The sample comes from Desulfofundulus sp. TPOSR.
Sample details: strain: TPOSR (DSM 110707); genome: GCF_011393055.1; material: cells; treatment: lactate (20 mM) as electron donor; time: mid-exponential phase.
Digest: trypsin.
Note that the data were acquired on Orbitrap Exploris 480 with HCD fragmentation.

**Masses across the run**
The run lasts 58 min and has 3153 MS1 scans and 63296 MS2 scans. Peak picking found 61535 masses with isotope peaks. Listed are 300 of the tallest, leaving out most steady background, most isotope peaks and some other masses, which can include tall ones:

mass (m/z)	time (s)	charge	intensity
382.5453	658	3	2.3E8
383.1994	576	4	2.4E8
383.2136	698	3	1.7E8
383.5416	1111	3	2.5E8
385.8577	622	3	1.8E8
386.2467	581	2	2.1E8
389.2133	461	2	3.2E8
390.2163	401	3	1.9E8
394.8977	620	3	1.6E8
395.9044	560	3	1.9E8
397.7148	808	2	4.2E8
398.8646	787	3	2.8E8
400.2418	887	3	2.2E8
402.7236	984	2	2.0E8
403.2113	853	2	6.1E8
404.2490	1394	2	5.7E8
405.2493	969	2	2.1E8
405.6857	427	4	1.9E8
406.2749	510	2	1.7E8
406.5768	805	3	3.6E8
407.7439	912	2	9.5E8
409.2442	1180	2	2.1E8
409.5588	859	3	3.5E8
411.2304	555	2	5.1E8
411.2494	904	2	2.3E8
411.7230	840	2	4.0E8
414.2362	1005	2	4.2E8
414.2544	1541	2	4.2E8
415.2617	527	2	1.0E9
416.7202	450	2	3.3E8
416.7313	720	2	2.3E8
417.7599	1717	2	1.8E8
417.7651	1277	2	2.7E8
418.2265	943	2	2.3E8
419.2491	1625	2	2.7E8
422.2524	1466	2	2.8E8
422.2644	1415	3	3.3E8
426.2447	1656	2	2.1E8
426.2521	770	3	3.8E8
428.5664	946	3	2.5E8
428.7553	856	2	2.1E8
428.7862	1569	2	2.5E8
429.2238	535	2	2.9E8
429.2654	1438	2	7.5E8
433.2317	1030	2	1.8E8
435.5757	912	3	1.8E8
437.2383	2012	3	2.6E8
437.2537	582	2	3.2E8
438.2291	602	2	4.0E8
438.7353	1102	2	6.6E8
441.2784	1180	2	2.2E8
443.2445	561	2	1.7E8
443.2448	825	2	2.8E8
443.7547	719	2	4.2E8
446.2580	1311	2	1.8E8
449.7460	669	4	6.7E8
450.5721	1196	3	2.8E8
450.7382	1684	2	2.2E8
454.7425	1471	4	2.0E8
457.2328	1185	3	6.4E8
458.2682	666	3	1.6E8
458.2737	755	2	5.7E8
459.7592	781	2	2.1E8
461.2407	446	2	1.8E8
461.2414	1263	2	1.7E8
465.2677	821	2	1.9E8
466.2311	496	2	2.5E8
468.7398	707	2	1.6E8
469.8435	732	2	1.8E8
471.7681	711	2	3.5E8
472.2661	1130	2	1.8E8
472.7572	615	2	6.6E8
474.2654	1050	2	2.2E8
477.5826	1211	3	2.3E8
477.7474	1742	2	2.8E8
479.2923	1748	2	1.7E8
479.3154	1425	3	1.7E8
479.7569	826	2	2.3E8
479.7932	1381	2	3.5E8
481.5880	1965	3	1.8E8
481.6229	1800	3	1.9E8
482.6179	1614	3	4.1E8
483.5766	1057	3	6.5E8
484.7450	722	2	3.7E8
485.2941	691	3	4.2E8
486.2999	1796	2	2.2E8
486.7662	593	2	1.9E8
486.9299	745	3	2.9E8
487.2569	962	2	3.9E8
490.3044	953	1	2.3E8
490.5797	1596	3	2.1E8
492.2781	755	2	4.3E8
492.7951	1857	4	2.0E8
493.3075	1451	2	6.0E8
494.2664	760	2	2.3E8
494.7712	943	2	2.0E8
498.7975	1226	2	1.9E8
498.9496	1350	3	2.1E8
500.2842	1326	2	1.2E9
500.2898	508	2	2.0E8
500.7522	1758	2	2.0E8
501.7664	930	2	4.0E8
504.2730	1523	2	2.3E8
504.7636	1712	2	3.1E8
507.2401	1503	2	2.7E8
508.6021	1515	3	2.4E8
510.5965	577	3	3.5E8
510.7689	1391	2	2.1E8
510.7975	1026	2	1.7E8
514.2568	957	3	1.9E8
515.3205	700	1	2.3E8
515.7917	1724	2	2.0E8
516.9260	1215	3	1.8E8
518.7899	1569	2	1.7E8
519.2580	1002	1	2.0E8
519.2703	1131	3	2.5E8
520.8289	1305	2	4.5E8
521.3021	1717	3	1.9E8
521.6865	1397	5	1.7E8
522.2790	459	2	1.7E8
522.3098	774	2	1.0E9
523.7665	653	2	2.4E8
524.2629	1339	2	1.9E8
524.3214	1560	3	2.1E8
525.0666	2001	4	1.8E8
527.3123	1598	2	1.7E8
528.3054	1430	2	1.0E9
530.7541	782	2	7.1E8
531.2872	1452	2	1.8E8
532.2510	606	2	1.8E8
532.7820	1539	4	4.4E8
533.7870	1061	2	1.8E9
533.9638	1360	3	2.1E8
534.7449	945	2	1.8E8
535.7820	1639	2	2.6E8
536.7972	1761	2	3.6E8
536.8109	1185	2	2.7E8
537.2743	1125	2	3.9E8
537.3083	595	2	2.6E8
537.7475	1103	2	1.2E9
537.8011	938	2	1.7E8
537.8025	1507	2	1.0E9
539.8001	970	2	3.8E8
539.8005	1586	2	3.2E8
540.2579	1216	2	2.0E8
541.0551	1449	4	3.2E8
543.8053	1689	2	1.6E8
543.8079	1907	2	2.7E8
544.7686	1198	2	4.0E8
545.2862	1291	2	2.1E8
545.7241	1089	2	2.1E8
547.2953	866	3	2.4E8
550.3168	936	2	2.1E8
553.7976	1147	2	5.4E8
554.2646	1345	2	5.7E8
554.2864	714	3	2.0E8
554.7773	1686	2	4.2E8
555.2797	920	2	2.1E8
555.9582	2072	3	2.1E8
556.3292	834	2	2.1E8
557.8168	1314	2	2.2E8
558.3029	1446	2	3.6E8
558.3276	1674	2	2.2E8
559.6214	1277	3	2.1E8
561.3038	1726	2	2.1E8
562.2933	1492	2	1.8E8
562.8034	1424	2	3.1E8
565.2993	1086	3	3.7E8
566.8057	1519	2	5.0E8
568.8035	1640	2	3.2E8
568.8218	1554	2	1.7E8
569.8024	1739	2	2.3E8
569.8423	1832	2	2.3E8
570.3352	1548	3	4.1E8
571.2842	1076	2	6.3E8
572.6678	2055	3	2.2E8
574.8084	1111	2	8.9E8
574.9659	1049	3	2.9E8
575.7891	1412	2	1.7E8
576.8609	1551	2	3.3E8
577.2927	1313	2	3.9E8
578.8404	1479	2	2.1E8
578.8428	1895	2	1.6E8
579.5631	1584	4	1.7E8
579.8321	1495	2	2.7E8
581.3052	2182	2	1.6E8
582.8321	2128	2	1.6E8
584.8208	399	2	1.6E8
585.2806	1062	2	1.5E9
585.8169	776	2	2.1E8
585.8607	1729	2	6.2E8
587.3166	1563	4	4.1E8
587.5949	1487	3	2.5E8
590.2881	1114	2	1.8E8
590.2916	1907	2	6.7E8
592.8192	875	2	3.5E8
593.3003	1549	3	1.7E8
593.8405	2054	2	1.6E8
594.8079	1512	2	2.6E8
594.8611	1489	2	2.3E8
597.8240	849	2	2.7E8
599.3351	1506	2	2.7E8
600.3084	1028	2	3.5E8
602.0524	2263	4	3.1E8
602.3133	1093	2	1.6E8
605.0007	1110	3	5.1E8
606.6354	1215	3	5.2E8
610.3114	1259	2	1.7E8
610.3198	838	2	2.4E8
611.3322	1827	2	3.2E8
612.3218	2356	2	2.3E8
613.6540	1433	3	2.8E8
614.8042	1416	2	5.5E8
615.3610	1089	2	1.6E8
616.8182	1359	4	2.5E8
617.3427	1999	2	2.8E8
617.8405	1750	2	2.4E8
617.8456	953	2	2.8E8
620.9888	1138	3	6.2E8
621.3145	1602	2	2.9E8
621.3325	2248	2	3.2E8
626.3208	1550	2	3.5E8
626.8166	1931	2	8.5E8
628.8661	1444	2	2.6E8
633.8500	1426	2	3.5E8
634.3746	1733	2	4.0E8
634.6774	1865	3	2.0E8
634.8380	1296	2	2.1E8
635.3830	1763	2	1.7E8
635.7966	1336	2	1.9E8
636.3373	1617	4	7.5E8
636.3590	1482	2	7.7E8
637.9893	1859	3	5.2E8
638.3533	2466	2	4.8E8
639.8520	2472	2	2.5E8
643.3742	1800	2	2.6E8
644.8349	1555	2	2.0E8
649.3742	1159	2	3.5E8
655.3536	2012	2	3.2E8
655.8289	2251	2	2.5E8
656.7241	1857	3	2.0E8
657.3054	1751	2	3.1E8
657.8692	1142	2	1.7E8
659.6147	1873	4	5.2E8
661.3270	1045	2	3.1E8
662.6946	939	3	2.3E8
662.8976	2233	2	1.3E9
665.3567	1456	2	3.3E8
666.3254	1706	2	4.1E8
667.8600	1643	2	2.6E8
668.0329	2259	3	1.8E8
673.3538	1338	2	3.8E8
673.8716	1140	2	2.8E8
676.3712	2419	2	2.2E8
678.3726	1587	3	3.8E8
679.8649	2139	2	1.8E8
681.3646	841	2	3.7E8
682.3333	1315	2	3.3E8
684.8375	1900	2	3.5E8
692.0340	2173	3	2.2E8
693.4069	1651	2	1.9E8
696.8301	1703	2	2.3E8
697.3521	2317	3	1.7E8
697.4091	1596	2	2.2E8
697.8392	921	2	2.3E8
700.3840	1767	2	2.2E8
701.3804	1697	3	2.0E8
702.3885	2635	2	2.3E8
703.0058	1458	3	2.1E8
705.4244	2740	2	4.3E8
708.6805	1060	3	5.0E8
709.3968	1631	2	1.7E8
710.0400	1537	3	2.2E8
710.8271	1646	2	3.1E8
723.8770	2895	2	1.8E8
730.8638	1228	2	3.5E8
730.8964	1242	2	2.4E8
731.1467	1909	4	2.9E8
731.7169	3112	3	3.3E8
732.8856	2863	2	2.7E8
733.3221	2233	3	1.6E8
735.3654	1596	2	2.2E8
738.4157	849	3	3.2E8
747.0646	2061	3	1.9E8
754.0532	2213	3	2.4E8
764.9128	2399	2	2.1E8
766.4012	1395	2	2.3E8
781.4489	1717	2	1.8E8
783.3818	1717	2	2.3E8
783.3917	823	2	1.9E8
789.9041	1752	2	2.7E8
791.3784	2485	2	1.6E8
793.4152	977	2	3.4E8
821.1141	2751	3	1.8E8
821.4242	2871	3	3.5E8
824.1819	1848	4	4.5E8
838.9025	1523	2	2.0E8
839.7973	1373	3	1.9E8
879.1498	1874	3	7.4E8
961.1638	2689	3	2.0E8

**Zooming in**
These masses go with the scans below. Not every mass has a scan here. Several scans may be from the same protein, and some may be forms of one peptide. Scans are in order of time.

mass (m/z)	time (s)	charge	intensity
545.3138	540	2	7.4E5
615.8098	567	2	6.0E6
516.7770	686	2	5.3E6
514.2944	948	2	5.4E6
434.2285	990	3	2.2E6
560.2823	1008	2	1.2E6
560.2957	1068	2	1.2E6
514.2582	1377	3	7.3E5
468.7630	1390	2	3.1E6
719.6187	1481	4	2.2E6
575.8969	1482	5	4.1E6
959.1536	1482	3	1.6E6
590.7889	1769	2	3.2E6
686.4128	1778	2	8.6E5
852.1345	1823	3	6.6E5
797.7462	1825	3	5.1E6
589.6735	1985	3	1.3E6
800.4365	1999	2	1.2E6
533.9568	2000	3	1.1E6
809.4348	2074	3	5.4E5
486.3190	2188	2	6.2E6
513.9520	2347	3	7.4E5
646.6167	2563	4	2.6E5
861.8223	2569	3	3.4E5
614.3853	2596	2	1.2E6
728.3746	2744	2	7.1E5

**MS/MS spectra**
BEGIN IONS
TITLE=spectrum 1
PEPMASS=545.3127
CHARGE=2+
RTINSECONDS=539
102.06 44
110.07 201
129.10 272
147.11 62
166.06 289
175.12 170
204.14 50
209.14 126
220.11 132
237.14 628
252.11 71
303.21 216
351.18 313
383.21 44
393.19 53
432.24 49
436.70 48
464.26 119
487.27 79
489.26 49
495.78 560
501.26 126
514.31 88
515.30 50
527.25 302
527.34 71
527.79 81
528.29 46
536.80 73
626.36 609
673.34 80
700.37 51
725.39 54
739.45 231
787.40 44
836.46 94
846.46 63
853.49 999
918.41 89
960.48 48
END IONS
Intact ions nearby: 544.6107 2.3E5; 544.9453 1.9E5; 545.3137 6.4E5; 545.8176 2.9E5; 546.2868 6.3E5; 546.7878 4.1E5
Best candidate: VHNLPERPK (very high)
From: DUF499 domain-containing protein (GFC01_12375, A0A6N7ISI3, Desulfofundulus thermobenzoicus)
Matched peaks: 102.06 = imm(E), 110.07 = imm(H), 129.10 = y1-H2O, 147.11 = y1, 209.14 = a2, 237.14 = b2, 252.11 = internal HN, 351.18 = b3, 383.21 = internal PER, 464.26 = b4, 487.27 = y8-NH3++, 495.78 = y8++, 536.80 = parent-NH3++, 626.36 = y5, 739.45 = y6, 836.46 = y7-NH3, 846.46 = b7, 853.49 = y7

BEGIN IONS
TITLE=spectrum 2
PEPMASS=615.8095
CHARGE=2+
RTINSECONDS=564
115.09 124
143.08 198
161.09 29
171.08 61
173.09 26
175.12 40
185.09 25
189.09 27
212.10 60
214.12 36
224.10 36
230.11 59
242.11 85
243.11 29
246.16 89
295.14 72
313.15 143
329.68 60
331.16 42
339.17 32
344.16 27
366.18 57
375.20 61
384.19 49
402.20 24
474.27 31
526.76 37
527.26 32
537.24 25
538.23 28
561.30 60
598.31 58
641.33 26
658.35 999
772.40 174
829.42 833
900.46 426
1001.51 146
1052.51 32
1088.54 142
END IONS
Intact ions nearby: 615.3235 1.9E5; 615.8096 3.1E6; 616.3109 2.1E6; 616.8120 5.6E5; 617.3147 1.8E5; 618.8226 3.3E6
Best candidate: AASTAGNPS[+27.9949]VEAK (very low)
From: DUF499 domain-containing protein (GFC01_12375, A0A6N7ISI3, Desulfofundulus thermobenzoicus), if the peptide is right
Matched peaks: 115.09 = a2, 143.08 = b2, 173.09 = internal TA, 212.10 = b3-H2O, 230.11 = b3, 243.11 = internal AGN, 313.15 = b4-H2O, 329.68 = y6++, 331.16 = b4, 384.19 = b5-H2O, 402.20 = b5, 561.30 = y5, 641.33 = y6-NH3, 658.35 = y6, 772.40 = y7, 829.42 = y8, 900.46 = y9, 1001.51 = y10, 1088.54 = y11

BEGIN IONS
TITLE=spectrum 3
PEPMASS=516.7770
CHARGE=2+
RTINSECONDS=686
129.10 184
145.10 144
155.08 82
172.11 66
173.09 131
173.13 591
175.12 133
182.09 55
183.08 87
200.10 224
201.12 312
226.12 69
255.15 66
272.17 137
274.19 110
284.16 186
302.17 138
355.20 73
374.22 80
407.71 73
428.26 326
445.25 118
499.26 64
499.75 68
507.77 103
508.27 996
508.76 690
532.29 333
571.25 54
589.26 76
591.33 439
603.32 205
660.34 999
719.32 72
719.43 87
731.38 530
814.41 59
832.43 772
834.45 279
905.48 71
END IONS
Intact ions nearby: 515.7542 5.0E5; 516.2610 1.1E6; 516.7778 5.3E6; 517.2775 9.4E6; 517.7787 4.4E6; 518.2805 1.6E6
Best candidate: SLTAGASAAGAR (very high)
From: DUF499 domain-containing protein (GFC01_12375, A0A6N7ISI3, Desulfofundulus thermobenzoicus)
Matched peaks: 145.10 = internal TA-CO, 155.08 = internal TA-H2O, 173.09 = internal TA, 173.13 = a2, 175.12 = y1, 201.12 = b2, 284.16 = b3-H2O, 302.17 = b3, 355.20 = b4-H2O, 374.22 = y4, 407.71 = y10-H2O++, 445.25 = y5, 507.77 = parent-H2O++, 532.29 = y6, 603.32 = y7, 660.34 = y8, 731.38 = y9, 814.41 = y10-H2O, 832.43 = y10
Probably co-isolated: QADKYGVPR, 2+, precursor 517.28. Ions: 200.10 = b2, 272.17 = y2, 428.26 = y4, 591.33 = y5, 834.45 = y7, 905.48 = y8

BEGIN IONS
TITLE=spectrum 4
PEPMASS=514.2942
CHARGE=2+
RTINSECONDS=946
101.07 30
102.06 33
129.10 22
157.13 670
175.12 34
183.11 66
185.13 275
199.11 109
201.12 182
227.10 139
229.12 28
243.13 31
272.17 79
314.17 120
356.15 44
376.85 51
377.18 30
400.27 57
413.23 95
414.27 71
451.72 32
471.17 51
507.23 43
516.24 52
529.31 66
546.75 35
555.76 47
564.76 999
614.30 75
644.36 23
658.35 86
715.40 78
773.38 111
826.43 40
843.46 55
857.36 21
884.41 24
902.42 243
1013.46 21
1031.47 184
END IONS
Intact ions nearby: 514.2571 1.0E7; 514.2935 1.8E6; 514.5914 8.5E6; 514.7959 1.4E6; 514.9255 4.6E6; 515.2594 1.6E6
Best candidate: AIQAETPGLK (moderate)
From: DUF499 domain-containing protein (GFC01_12375, A0A6N7ISI3, Desulfofundulus thermobenzoicus), if the peptide is right
Matched peaks: 101.07 = imm(Q), 102.06 = imm(E), 129.10 = y1-H2O, 157.13 = a2, 185.13 = b2, 314.17 = y6-NH3++, 413.23 = y8-H2O++, 414.27 = y4, 644.36 = y6, 715.40 = y7, 826.43 = y8-NH3, 843.46 = y8
Probably co-isolated: AIEVPEEDEEKPR, 3+, precursor 514.26. Ions: 175.12 = y1, 272.17 = y2, 400.27 = y3, 529.31 = y4, 658.35 = y5, 773.38 = y6, 902.42 = y7, 1031.47 = y8

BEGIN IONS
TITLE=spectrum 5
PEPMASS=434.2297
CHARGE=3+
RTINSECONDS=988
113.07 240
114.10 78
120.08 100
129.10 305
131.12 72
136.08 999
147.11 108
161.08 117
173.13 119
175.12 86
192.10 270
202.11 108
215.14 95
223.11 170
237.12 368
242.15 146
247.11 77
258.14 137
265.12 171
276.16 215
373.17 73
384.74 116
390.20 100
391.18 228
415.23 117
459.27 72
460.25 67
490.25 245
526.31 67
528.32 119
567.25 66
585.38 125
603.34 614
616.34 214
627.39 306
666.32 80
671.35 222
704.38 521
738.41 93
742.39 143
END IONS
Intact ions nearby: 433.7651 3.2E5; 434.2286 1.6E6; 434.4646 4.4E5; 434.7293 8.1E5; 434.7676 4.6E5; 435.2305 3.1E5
Best candidate: GMEIKAPDGQVR (high)
From: DUF499 domain-containing protein (GFC01_12375, A0A6N7ISI3, Desulfofundulus thermobenzoicus)
Matched peaks: 161.08 = a2, 175.12 = y1, 459.27 = y4, 671.35 = y6, 742.39 = y7

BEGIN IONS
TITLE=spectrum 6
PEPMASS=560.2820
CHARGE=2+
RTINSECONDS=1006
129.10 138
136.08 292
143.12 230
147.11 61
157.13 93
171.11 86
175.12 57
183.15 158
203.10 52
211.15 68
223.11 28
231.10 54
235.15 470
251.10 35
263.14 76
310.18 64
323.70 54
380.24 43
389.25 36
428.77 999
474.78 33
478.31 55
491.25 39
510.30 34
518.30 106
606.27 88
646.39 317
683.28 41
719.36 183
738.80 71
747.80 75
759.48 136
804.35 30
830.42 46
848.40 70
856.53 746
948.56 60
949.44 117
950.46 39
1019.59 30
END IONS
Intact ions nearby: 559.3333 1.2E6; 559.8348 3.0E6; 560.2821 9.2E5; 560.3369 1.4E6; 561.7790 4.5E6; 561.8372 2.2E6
Best candidate: GITELDDQTK (very high)
From: DUF499 domain-containing protein (GFC01_12375, A0A6N7ISI3, Desulfofundulus thermobenzoicus)
Matched peaks: 129.10 = y1-H2O, 143.12 = a2, 147.11 = y1, 171.11 = b2, 491.25 = y4, 606.27 = y5, 719.36 = y6, 848.40 = y7, 949.44 = y8

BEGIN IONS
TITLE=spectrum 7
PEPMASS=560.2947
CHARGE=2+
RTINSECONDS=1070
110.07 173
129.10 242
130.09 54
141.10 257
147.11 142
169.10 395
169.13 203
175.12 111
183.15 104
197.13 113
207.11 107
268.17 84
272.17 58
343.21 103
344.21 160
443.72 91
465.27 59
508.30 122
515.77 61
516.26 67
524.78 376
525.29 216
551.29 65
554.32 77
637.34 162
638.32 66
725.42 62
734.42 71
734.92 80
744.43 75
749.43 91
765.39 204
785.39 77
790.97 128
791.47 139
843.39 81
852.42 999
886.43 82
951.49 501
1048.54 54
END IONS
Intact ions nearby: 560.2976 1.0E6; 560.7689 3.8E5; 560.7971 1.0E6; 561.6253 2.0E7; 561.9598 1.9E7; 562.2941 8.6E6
Best candidate: unassigned

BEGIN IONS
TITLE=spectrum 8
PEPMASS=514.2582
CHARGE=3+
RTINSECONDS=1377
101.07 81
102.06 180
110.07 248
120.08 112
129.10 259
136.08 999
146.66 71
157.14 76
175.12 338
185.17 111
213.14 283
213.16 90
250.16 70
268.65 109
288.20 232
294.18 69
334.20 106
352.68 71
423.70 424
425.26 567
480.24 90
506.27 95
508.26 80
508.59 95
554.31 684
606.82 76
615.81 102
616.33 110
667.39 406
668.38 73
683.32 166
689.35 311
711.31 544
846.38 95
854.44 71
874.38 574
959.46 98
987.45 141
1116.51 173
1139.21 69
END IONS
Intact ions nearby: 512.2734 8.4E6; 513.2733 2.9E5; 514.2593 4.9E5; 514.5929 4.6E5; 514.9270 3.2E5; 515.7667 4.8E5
Best candidate: YFRDEYLEHIR (very high)
From: NADH-quinone oxidoreductase subunit NuoF (nuoF, A0A6N7ILE2, Desulfofundulus thermobenzoicus)
Matched peaks: 102.06 = imm(E), 110.07 = imm(H), 120.08 = imm(F), 136.08 = imm(Y), 175.12 = y1, 213.14 = y3++, 268.65 = y4-H2O++, 288.20 = y2, 334.20 = y5++, 425.26 = y3, 508.26 = parent-H2O+++, 508.59 = parent-NH3+++, 554.31 = y4, 667.39 = y5, 683.32 = a5, 689.35 = y10++, 711.31 = b5, 874.38 = b6, 1116.51 = b8

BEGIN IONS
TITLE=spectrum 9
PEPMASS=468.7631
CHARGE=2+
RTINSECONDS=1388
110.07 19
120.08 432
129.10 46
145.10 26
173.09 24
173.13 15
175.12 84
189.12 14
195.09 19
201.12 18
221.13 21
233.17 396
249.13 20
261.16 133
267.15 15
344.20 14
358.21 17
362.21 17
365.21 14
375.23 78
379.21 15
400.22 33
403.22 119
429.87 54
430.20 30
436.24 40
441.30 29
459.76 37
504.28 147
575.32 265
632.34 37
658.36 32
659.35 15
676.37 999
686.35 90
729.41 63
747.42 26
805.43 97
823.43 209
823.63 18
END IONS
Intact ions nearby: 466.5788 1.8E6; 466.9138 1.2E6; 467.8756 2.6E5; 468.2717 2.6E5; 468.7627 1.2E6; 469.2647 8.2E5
Best candidate: LFTAESIR (very high)
From: DUF499 domain-containing protein (GFC01_12375, A0A6N7ISI3, Desulfofundulus thermobenzoicus)
Matched peaks: 120.08 = imm(F), 145.10 = internal TA-CO, 173.09 = internal TA, 173.13 = internal SI-CO, 175.12 = y1, 201.12 = internal SI, 221.13 = internal FT-CO, 233.17 = a2, 249.13 = internal FT, 261.16 = b2, 344.20 = b3-H2O, 358.21 = y3-NH3, 362.21 = b3, 375.23 = y3, 403.22 = y7-H2O++, 459.76 = parent-H2O++, 504.28 = y4, 575.32 = y5, 658.36 = y6-H2O, 676.37 = y6, 805.43 = y7-H2O, 823.43 = y7

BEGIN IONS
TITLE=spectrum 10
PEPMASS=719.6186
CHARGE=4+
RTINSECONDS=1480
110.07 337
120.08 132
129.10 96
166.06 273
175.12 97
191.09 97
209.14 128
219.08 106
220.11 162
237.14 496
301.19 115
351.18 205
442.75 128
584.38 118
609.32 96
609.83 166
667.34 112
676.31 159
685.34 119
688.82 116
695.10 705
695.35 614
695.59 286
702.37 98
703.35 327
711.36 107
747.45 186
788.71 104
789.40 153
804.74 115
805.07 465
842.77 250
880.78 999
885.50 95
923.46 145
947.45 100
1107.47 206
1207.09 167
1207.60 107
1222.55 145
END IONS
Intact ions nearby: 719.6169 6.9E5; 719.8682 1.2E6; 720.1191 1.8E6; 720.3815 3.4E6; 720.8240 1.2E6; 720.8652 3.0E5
Best candidate: VHNLPERPKDIEDDGEFHYAVLGPK (high)
From: DUF499 domain-containing protein (GFC01_12375, A0A6N7ISI3, Desulfofundulus thermobenzoicus)
Matched peaks: 110.07 = imm(H), 120.08 = imm(F), 129.10 = y1-H2O, 209.14 = a2, 237.14 = b2, 301.19 = y3, 351.18 = b3, 442.75 = y8++, 584.38 = y6, 609.32 = y11++, 747.45 = y7, 804.74 = y21+++

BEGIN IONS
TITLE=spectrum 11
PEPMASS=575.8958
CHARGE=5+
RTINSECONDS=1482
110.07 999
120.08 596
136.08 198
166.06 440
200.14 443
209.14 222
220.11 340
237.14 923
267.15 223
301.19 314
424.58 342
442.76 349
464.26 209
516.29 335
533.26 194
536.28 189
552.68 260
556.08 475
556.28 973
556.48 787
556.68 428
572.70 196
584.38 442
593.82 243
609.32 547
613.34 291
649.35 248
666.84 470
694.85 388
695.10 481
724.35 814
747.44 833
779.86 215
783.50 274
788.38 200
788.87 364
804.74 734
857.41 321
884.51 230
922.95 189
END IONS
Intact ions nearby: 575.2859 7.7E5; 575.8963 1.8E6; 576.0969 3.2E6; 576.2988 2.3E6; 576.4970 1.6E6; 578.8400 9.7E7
Same neutral mass as scan 10, at another charge and at about the same time. The peaks in common include that scan's b2, y3, y6, y7, y8++, y11++ and y21+++.
Best candidate: VHNLPERPKDIEDDGEFHYAVLGPK (very high)
From: DUF499 domain-containing protein (GFC01_12375, A0A6N7ISI3, Desulfofundulus thermobenzoicus)
Matched peaks: 110.07 = imm(H), 120.08 = imm(F), 136.08 = imm(Y), 209.14 = a2, 237.14 = b2, 301.19 = y3, 442.76 = y8++, 464.26 = b4, 516.29 = y9++, 556.08 = y24^5, 556.28 = y24^5 13C, 556.48 = y24^5 13C2, 556.68 = y24^5 13C3, 584.38 = y6, 593.82 = b10++, 609.32 = y11++, 666.84 = y12++, 724.35 = y13++, 747.44 = y7, 779.86 = y14-H2O++, 788.38 = b20+++, 788.87 = y14++, 804.74 = y21+++, 884.51 = y8, 922.95 = b16++

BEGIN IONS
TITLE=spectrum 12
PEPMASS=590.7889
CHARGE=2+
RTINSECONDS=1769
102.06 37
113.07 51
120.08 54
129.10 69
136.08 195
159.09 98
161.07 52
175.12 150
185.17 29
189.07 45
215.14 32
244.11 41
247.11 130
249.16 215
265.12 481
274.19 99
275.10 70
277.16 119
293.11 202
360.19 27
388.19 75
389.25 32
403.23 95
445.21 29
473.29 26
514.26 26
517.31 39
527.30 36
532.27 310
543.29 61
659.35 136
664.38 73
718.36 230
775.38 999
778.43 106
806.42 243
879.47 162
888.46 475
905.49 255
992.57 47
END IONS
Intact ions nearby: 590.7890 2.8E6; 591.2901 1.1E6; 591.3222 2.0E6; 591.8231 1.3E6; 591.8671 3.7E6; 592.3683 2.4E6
Best candidate: EYLGWEEVR (very high)
From: DUF499 domain-containing protein (GFC01_12375, A0A6N7ISI3, Desulfofundulus thermobenzoicus)
Matched peaks: 102.06 = a1, 136.08 = imm(Y), 159.09 = imm(W), 175.12 = y1, 244.11 = internal GW, 265.12 = a2, 274.19 = y2, 275.10 = b2-H2O, 293.11 = b2, 388.19 = y6++, 403.23 = y3, 445.21 = b4-H2O, 514.26 = y4-H2O, 532.27 = y4, 718.36 = y5, 775.38 = y6, 888.46 = y7
Probably co-isolated: YIVFGEGQIR, 2+, precursor 591.32. Ions: 277.16 = b2, 473.29 = y4, 659.35 = y6, 806.42 = y7, 905.49 = y8

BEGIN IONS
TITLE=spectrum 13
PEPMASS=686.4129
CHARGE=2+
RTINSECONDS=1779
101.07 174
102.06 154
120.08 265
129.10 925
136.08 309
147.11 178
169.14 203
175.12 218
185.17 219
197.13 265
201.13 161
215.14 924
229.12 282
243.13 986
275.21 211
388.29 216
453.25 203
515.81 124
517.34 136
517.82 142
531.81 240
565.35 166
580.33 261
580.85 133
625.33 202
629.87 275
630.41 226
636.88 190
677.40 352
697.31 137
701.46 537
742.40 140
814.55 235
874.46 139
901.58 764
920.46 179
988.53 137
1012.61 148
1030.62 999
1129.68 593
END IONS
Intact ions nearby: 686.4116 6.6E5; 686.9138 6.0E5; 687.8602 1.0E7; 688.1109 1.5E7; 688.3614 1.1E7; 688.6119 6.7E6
Best candidate: ELVESLALEIKK (very high)
From: CO dehydrogenase maturation factor (SAMN02745219_00978, A0A1M6DN92, Desulfofundulus thermosubterraneus)
Matched peaks: 102.06 = a1, 129.10 = y1-H2O, 147.11 = y1, 201.13 = internal SL, 215.14 = a2, 229.12 = internal VE, 243.13 = b2, 275.21 = y2, 388.29 = y3, 515.81 = y9++, 517.34 = y4, 565.35 = y10++, 677.40 = parent-H2O++, 701.46 = y6, 742.40 = b7, 814.55 = y7, 901.58 = y8, 1012.61 = y9-H2O, 1030.62 = y9, 1129.68 = y10

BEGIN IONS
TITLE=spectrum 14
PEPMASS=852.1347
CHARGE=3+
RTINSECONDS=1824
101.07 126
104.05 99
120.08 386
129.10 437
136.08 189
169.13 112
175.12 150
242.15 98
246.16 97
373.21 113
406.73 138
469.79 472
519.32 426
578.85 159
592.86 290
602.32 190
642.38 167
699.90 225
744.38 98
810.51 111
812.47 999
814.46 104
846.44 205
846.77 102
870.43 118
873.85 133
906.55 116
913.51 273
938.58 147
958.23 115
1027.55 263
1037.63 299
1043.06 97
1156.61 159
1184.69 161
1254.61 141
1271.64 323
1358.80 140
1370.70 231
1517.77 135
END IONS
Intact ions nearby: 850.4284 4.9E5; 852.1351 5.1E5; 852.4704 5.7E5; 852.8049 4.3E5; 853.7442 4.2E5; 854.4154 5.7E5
Best candidate: KVMRPVVQVFVDENTPIQEVAR (very high)
From: CBS domain-containing protein (SAMN02745219_00562, A0A1M6C1F6, Desulfofundulus thermosubterraneus)
Matched peaks: 101.07 = imm(Q), 104.05 = imm(M), 120.08 = imm(F), 175.12 = y1, 242.15 = internal IQ, 246.16 = y2, 406.73 = y7++, 469.79 = b8++, 519.32 = b9++, 592.86 = b10++, 602.32 = y5, 642.38 = b11++, 699.90 = b12++, 810.51 = b7, 812.47 = y7, 846.44 = parent-NH3+++, 913.51 = y8, 938.58 = b8, 1027.55 = y9, 1037.63 = b9, 1156.61 = y10, 1184.69 = b10, 1254.61 = y11-NH3, 1271.64 = y11, 1370.70 = y12, 1517.77 = y13

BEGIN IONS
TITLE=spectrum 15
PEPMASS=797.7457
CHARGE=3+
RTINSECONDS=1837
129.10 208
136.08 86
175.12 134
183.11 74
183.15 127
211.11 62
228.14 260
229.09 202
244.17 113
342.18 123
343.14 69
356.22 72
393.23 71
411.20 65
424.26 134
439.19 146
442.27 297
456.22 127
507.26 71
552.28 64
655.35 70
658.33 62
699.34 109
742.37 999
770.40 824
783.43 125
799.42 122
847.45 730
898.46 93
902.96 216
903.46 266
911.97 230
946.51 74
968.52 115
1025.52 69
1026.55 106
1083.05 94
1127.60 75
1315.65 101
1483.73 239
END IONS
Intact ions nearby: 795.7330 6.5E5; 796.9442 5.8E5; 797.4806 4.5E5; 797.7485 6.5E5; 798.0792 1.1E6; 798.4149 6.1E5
Best candidate: INNNLEPLPAGMTKDQYVAFR (very high)
From: CO dehydrogenase maturation factor (SAMN02745219_00978, A0A1M6DN92, Desulfofundulus thermosubterraneus)
Matched peaks: 136.08 = imm(Y), 175.12 = y1, 211.11 = b2-NH3, 228.14 = b2, 229.09 = internal NN, 342.18 = b3, 343.14 = internal NNN, 393.23 = y3, 439.19 = b4-NH3, 456.22 = b4, 552.28 = b5-NH3, 655.35 = y5, 658.33 = y11++, 742.37 = y13++, 783.43 = y6, 847.45 = y15++, 898.46 = y7, 902.96 = y16-H2O++, 903.46 = y16-NH3++, 911.97 = y16++, 968.52 = y17++, 1025.52 = y18++, 1026.55 = y8, 1127.60 = y9, 1315.65 = y11, 1483.73 = y13

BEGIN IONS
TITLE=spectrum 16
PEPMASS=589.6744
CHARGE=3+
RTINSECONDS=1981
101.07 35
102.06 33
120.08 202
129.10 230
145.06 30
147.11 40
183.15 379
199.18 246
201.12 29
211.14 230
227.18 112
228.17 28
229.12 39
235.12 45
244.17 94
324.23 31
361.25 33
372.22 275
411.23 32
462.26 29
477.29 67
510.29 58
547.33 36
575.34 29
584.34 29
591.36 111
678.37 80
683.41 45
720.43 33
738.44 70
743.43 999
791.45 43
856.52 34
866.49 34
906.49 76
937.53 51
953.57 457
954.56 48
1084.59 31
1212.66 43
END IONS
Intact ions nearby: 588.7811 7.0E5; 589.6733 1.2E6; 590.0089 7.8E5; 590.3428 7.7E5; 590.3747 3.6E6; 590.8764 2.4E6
Best candidate: VKDLVGAFAQFPHLPK (very high)
From: DUF499 domain-containing protein (GFC01_12375, A0A6N7ISI3, Desulfofundulus thermobenzoicus)
Matched peaks: 101.07 = imm(Q), 120.08 = imm(F), 129.10 = y1-H2O, 147.11 = y1, 211.14 = b2-NH3, 228.17 = b2, 244.17 = y2, 477.29 = y4-NH3, 591.36 = y5, 683.41 = b7, 738.44 = y6, 866.49 = y7, 937.53 = y8, 1084.59 = y9, 1212.66 = y11
Probably co-isolated: ILPIPAIEVSK, 2+, precursor 590.37. Ions: 227.18 = b2, 324.23 = b3, 462.26 = y4, 575.34 = y5, 743.43 = y7, 856.52 = y8, 953.57 = y9

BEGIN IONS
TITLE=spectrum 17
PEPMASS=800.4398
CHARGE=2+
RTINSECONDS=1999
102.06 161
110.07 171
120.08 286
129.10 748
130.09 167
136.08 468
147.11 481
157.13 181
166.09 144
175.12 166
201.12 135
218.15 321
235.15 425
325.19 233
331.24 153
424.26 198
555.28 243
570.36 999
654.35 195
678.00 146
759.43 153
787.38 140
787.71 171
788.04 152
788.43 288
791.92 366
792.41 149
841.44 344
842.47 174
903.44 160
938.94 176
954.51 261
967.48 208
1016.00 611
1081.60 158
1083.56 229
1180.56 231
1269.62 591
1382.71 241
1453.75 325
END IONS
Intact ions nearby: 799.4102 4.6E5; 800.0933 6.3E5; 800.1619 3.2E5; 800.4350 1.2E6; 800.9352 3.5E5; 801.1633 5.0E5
Best candidate: RQEWAGILEGELAK (high)
From: DUF499 domain-containing protein (GFC01_12375, A0A6N7ISI3, Desulfofundulus thermobenzoicus)
Matched peaks: 102.06 = imm(E), 129.10 = y1-H2O, 130.09 = y1-NH3, 147.11 = y1, 201.12 = y2-NH3, 218.15 = y2, 331.24 = y3, 759.43 = y7, 791.92 = parent-NH3++, 841.44 = b7, 954.51 = b8, 1083.56 = b9, 1269.62 = b11, 1382.71 = b12, 1453.75 = b13

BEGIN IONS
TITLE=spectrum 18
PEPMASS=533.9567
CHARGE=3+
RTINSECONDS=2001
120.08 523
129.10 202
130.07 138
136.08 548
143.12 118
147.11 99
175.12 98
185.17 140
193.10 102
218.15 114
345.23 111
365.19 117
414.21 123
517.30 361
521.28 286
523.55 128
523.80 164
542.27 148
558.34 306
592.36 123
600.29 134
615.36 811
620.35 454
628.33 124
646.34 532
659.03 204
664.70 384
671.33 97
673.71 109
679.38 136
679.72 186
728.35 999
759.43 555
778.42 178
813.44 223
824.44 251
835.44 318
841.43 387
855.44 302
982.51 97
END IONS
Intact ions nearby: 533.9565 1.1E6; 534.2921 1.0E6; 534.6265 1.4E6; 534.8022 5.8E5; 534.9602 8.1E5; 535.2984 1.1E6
The same neutral mass as scan 17, at another charge and at about the same time. Shared peaks include that scan's b7, y1, y2 and y7.
Best candidate: RQEWAGILEGELAK (very high)
From: DUF499 domain-containing protein (GFC01_12375, A0A6N7ISI3, Desulfofundulus thermobenzoicus)
Matched peaks: 129.10 = y1-H2O, 147.11 = y1, 218.15 = y2, 414.21 = b3, 517.30 = y5, 600.29 = b4, 628.33 = y6-H2O, 646.34 = y6, 671.33 = b5, 728.35 = b6, 759.43 = y7, 813.44 = a7, 841.43 = b7
Probably co-isolated: HGGIVGVFGYGGGVIGR, 3+, precursor 534.63. Ions: 175.12 = y1, 345.23 = y3, 365.19 = b4, 521.28 = b6, 558.34 = y6, 615.36 = y7, 620.35 = b7, 778.42 = y8, 824.44 = b9, 835.44 = y9, 982.51 = y10

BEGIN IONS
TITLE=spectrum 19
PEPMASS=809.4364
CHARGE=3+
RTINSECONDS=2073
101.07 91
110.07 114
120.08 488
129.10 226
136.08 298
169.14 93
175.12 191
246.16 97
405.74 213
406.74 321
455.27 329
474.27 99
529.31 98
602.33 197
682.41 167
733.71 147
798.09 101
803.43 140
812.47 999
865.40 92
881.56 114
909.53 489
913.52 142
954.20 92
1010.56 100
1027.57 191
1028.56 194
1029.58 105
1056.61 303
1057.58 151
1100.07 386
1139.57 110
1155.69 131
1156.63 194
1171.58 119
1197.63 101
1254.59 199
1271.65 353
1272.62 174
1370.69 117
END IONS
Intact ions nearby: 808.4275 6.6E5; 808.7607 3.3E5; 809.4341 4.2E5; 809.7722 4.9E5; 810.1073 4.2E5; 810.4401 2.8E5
Against scan 14, this peptide measures about 128.09 Da lighter. Recurring here: scan 14's y2, y5, y7, y7++, y8, y9, y11 and y12. Shifted by that mass, divided by the ion's charge: scan 14's b7 to 682.41 (b6 here), b8++ to 405.74 (b7++ here), b9 to 909.53 (b8 here), b9++ to 455.27 (b8++ here), b10 to 1056.61 (b9 here).
Best candidate: VMRPVVQVFVDENTPIQEVAR (very high)
From: CBS domain-containing protein (SAMN02745219_00562, A0A1M6C1F6, Desulfofundulus thermosubterraneus)
Matched peaks: 101.07 = imm(Q), 120.08 = imm(F), 175.12 = y1, 246.16 = y2, 405.74 = b7++, 406.74 = y7++, 455.27 = b8++, 474.27 = y4, 602.33 = y5, 682.41 = b6, 803.43 = parent-H2O+++, 812.47 = y7, 909.53 = b8, 913.52 = y8, 1027.57 = y9, 1028.56 = y9 13C, 1056.61 = b9, 1139.57 = y10-NH3, 1155.69 = b10, 1254.59 = y11-NH3, 1271.65 = y11, 1370.69 = y12

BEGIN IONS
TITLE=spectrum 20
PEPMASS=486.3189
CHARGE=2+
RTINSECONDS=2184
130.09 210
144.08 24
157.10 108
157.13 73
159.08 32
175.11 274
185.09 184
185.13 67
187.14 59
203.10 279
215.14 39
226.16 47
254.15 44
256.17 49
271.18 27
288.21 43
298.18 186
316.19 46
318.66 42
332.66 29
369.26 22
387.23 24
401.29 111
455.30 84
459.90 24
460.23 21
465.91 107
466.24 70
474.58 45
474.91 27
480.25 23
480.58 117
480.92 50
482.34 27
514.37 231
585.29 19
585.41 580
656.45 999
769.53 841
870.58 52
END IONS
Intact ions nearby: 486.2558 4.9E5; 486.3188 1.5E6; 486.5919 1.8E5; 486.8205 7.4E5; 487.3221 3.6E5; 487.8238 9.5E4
Best candidate: TTLAALLIR (moderate) / TTLAALIIR (very low)
From: CO dehydrogenase maturation factor (SAMN02745219_00978, A0A1M6DN92, Desulfofundulus thermosubterraneus)
Matched peaks (best match): 157.13 = internal LA-CO, 175.11 = a2, 185.09 = b2-H2O, 185.13 = internal LA, 187.14 = internal TL-CO, 203.10 = b2, 215.14 = internal TL, 256.17 = internal LAA, 271.18 = y2-NH3, 288.21 = y2, 298.18 = b3-H2O, 316.19 = b3, 387.23 = b4, 401.29 = y3, 514.37 = y4, 585.41 = y5, 656.45 = y6, 769.53 = y7, 870.58 = y8

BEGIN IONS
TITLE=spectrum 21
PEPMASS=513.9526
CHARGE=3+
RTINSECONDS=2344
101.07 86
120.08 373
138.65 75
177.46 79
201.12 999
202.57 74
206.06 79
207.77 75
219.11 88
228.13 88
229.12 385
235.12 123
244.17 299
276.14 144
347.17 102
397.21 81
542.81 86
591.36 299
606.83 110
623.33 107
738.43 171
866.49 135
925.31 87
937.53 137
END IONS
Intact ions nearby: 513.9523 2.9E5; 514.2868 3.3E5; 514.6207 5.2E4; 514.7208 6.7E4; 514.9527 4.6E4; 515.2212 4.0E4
Relative to scan 16, the neutral mass is about 227.17 Da lighter. Recurring here: scan 16's y2, y5, y6, y7 and y8.
Best candidate: DLVGAFAQFPHLPK (very high)
From: DUF499 domain-containing protein (GFC01_12375, A0A6N7ISI3, Desulfofundulus thermobenzoicus)
Matched peaks: 101.07 = imm(Q), 120.08 = imm(F), 201.12 = a2, 219.11 = internal AF, 228.13 = internal VGA, 229.12 = b2, 235.12 = internal PH, 244.17 = y2, 276.14 = internal QF, 542.81 = y9++, 591.36 = y5, 606.83 = y11++, 738.43 = y6, 866.49 = y7, 937.53 = y8

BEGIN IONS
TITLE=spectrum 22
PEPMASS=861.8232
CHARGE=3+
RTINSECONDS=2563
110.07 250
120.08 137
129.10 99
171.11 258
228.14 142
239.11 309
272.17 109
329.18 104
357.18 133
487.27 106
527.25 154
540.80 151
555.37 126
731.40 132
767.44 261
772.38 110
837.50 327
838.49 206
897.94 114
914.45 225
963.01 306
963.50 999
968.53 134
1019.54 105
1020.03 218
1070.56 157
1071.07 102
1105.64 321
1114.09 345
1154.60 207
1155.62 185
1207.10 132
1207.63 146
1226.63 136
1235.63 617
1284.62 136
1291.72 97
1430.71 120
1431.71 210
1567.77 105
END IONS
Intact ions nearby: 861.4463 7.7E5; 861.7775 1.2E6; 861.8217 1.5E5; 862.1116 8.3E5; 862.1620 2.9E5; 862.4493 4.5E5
Best candidate: THTLITLYHLVADPAGLPDLPAVR (high)
From: DUF499 domain-containing protein (GFC01_12375, A0A6N7ISI3, Desulfofundulus thermobenzoicus)
Matched peaks: 110.07 = imm(H), 239.11 = b2, 540.80 = b9++, 555.37 = y5, 767.44 = y7, 1105.64 = y11, 1155.62 = b22++, 1291.72 = y13

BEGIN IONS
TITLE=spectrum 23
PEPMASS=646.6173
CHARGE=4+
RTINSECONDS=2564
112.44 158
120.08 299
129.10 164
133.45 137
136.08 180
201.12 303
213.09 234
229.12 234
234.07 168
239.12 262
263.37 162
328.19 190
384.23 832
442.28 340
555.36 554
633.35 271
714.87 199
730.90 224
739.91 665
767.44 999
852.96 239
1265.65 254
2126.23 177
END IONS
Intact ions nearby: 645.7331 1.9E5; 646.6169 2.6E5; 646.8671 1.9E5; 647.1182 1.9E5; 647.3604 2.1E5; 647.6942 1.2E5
Same neutral mass as scan 22, in a different charge state and at about the same time. Recurring here: scan 22's b2, y5 and y7.
Best candidate: THTLITLYHLVADPAGLPDLPAVR (low)
From: DUF499 domain-containing protein (GFC01_12375, A0A6N7ISI3, Desulfofundulus thermobenzoicus), if the peptide is right
Matched peaks: 136.08 = imm(Y), 201.12 = internal DL-CO, 213.09 = internal DP, 229.12 = internal DL, 239.12 = b2, 384.23 = y7++, 442.28 = y4, 555.36 = y5, 730.90 = b13-H2O++, 739.91 = b13++, 767.44 = y7

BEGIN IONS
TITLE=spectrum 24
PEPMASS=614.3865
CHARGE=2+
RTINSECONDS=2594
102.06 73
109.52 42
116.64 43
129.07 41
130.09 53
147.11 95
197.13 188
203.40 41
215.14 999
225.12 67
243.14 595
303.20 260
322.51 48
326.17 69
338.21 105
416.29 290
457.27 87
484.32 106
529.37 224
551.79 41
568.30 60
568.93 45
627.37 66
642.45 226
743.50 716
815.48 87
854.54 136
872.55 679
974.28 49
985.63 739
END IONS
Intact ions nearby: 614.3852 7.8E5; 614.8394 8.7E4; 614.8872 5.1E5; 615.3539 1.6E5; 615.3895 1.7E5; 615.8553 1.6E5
Best candidate: EILETLILGVK (very high)
From: DUF499 domain-containing protein (GFC01_12375, A0A6N7ISI3, Desulfofundulus thermobenzoicus)
Matched peaks: 102.06 = a1, 130.09 = y1-NH3, 147.11 = y1, 215.14 = a2, 225.12 = b2-H2O, 243.14 = b2, 303.20 = y3, 338.21 = b3-H2O, 416.29 = y4, 457.27 = internal ILET, 484.32 = y9-H2O++, 529.37 = y5, 568.30 = b5-H2O, 642.45 = y6, 743.50 = y7, 854.54 = y8-H2O, 872.55 = y8, 985.63 = y9

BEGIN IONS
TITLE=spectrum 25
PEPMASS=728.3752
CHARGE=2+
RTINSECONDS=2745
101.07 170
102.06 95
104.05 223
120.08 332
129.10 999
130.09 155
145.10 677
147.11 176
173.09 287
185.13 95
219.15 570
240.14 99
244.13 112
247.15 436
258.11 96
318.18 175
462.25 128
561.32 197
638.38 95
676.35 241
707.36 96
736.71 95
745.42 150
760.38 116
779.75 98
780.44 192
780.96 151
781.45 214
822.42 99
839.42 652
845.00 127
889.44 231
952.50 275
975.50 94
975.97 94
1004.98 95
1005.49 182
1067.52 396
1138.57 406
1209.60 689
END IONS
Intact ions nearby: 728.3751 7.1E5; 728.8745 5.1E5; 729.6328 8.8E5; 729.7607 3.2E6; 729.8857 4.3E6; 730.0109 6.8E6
Best candidate: VFAADLYDVVMGR (very high)
From: DUF499 domain-containing protein (GFC01_12375, A0A6N7ISI3, Desulfofundulus thermobenzoicus)
Matched peaks: 104.05 = imm(M), 120.08 = imm(F), 219.15 = a2, 247.15 = b2, 258.11 = internal AAD, 318.18 = b3, 462.25 = y4, 561.32 = y5, 676.35 = y6, 839.42 = y7, 952.50 = y8, 1067.52 = y9, 1138.57 = y10, 1209.60 = y11

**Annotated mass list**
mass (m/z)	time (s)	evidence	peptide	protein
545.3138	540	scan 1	VHNLPERPK	DUF499 domain-containing protein (A0A6N7ISI3)
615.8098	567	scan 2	AASTAGNPS[+27.9949]VEAK (only a guess)	DUF499 domain-containing protein (A0A6N7ISI3), if the peptide is right
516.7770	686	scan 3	SLTAGASAAGAR	DUF499 domain-containing protein (A0A6N7ISI3)
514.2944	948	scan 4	AIQAETPGLK (uncertain)	DUF499 domain-containing protein (A0A6N7ISI3), if the peptide is right
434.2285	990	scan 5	GMEIKAPDGQVR	DUF499 domain-containing protein (A0A6N7ISI3)
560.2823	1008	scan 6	GITELDDQTK	DUF499 domain-containing protein (A0A6N7ISI3)
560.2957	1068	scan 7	no label	-
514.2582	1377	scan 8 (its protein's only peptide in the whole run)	YFRDEYLEHIR	nuoF (rests on one peptide)
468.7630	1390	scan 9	LFTAESIR	DUF499 domain-containing protein (A0A6N7ISI3)
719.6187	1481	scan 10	VHNLPERPKDIEDDGEFHYAVLGPK	DUF499 domain-containing protein (A0A6N7ISI3)
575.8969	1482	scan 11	VHNLPERPKDIEDDGEFHYAVLGPK	DUF499 domain-containing protein (A0A6N7ISI3)
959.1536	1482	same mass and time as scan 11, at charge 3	VHNLPERPKDIEDDGEFHYAVLGPK	DUF499 domain-containing protein (A0A6N7ISI3)
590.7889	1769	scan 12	EYLGWEEVR	DUF499 domain-containing protein (A0A6N7ISI3)
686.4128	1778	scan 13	ELVESLALEIKK	CO dehydrogenase maturation factor (A0A1M6DN92)
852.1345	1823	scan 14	KVMRPVVQVFVDENTPIQEVAR	CBS domain-containing protein (A0A1M6C1F6)
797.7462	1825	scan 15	INNNLEPLPAGMTKDQYVAFR	CO dehydrogenase maturation factor (A0A1M6DN92)
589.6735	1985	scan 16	VKDLVGAFAQFPHLPK	DUF499 domain-containing protein (A0A6N7ISI3)
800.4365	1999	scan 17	RQEWAGILEGELAK	DUF499 domain-containing protein (A0A6N7ISI3)
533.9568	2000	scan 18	RQEWAGILEGELAK	DUF499 domain-containing protein (A0A6N7ISI3)
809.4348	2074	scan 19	VMRPVVQVFVDENTPIQEVAR	CBS domain-containing protein (A0A1M6C1F6)
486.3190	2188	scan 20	TTLAALLIR (I or L uncertain)	CO dehydrogenase maturation factor (A0A1M6DN92)
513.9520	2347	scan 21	DLVGAFAQFPHLPK	DUF499 domain-containing protein (A0A6N7ISI3)
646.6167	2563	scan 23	THTLITLYHLVADPAGLPDLPAVR (uncertain)	DUF499 domain-containing protein (A0A6N7ISI3), if the peptide is right
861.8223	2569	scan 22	THTLITLYHLVADPAGLPDLPAVR	DUF499 domain-containing protein (A0A6N7ISI3)
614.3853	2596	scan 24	EILETLILGVK	DUF499 domain-containing protein (A0A6N7ISI3)
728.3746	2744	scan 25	VFAADLYDVVMGR	DUF499 domain-containing protein (A0A6N7ISI3)

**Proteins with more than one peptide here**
- Scans 1, 3, 5, 6, 9, 10, 11, 12, 16, 17, 18, 21, 22, 24 and 25: 13 peptides of DUF499 domain-containing protein (GFC01_12375, A0A6N7ISI3, Desulfofundulus thermobenzoicus). These scans cover residues 28-40, 92-115, 143-154, 303-310, 325-334, 428-441, 567-603, 654-662, 761-776 and 782-792 of its 1104 residues. Scans 2, 4 and 23 may belong here too.
- Scans 13, 15 and 20: 3 peptides of CO dehydrogenase maturation factor (SAMN02745219_00978, A0A1M6DN92, Desulfofundulus thermosubterraneus). These scans cover residues 16-24, 64-84 and 171-182 of its 252 residues.
- Scans 14 and 19: 2 peptides of CBS domain-containing protein (SAMN02745219_00562, A0A1M6C1F6, Desulfofundulus thermosubterraneus). These scans cover residues 99-120 of its 158 residues.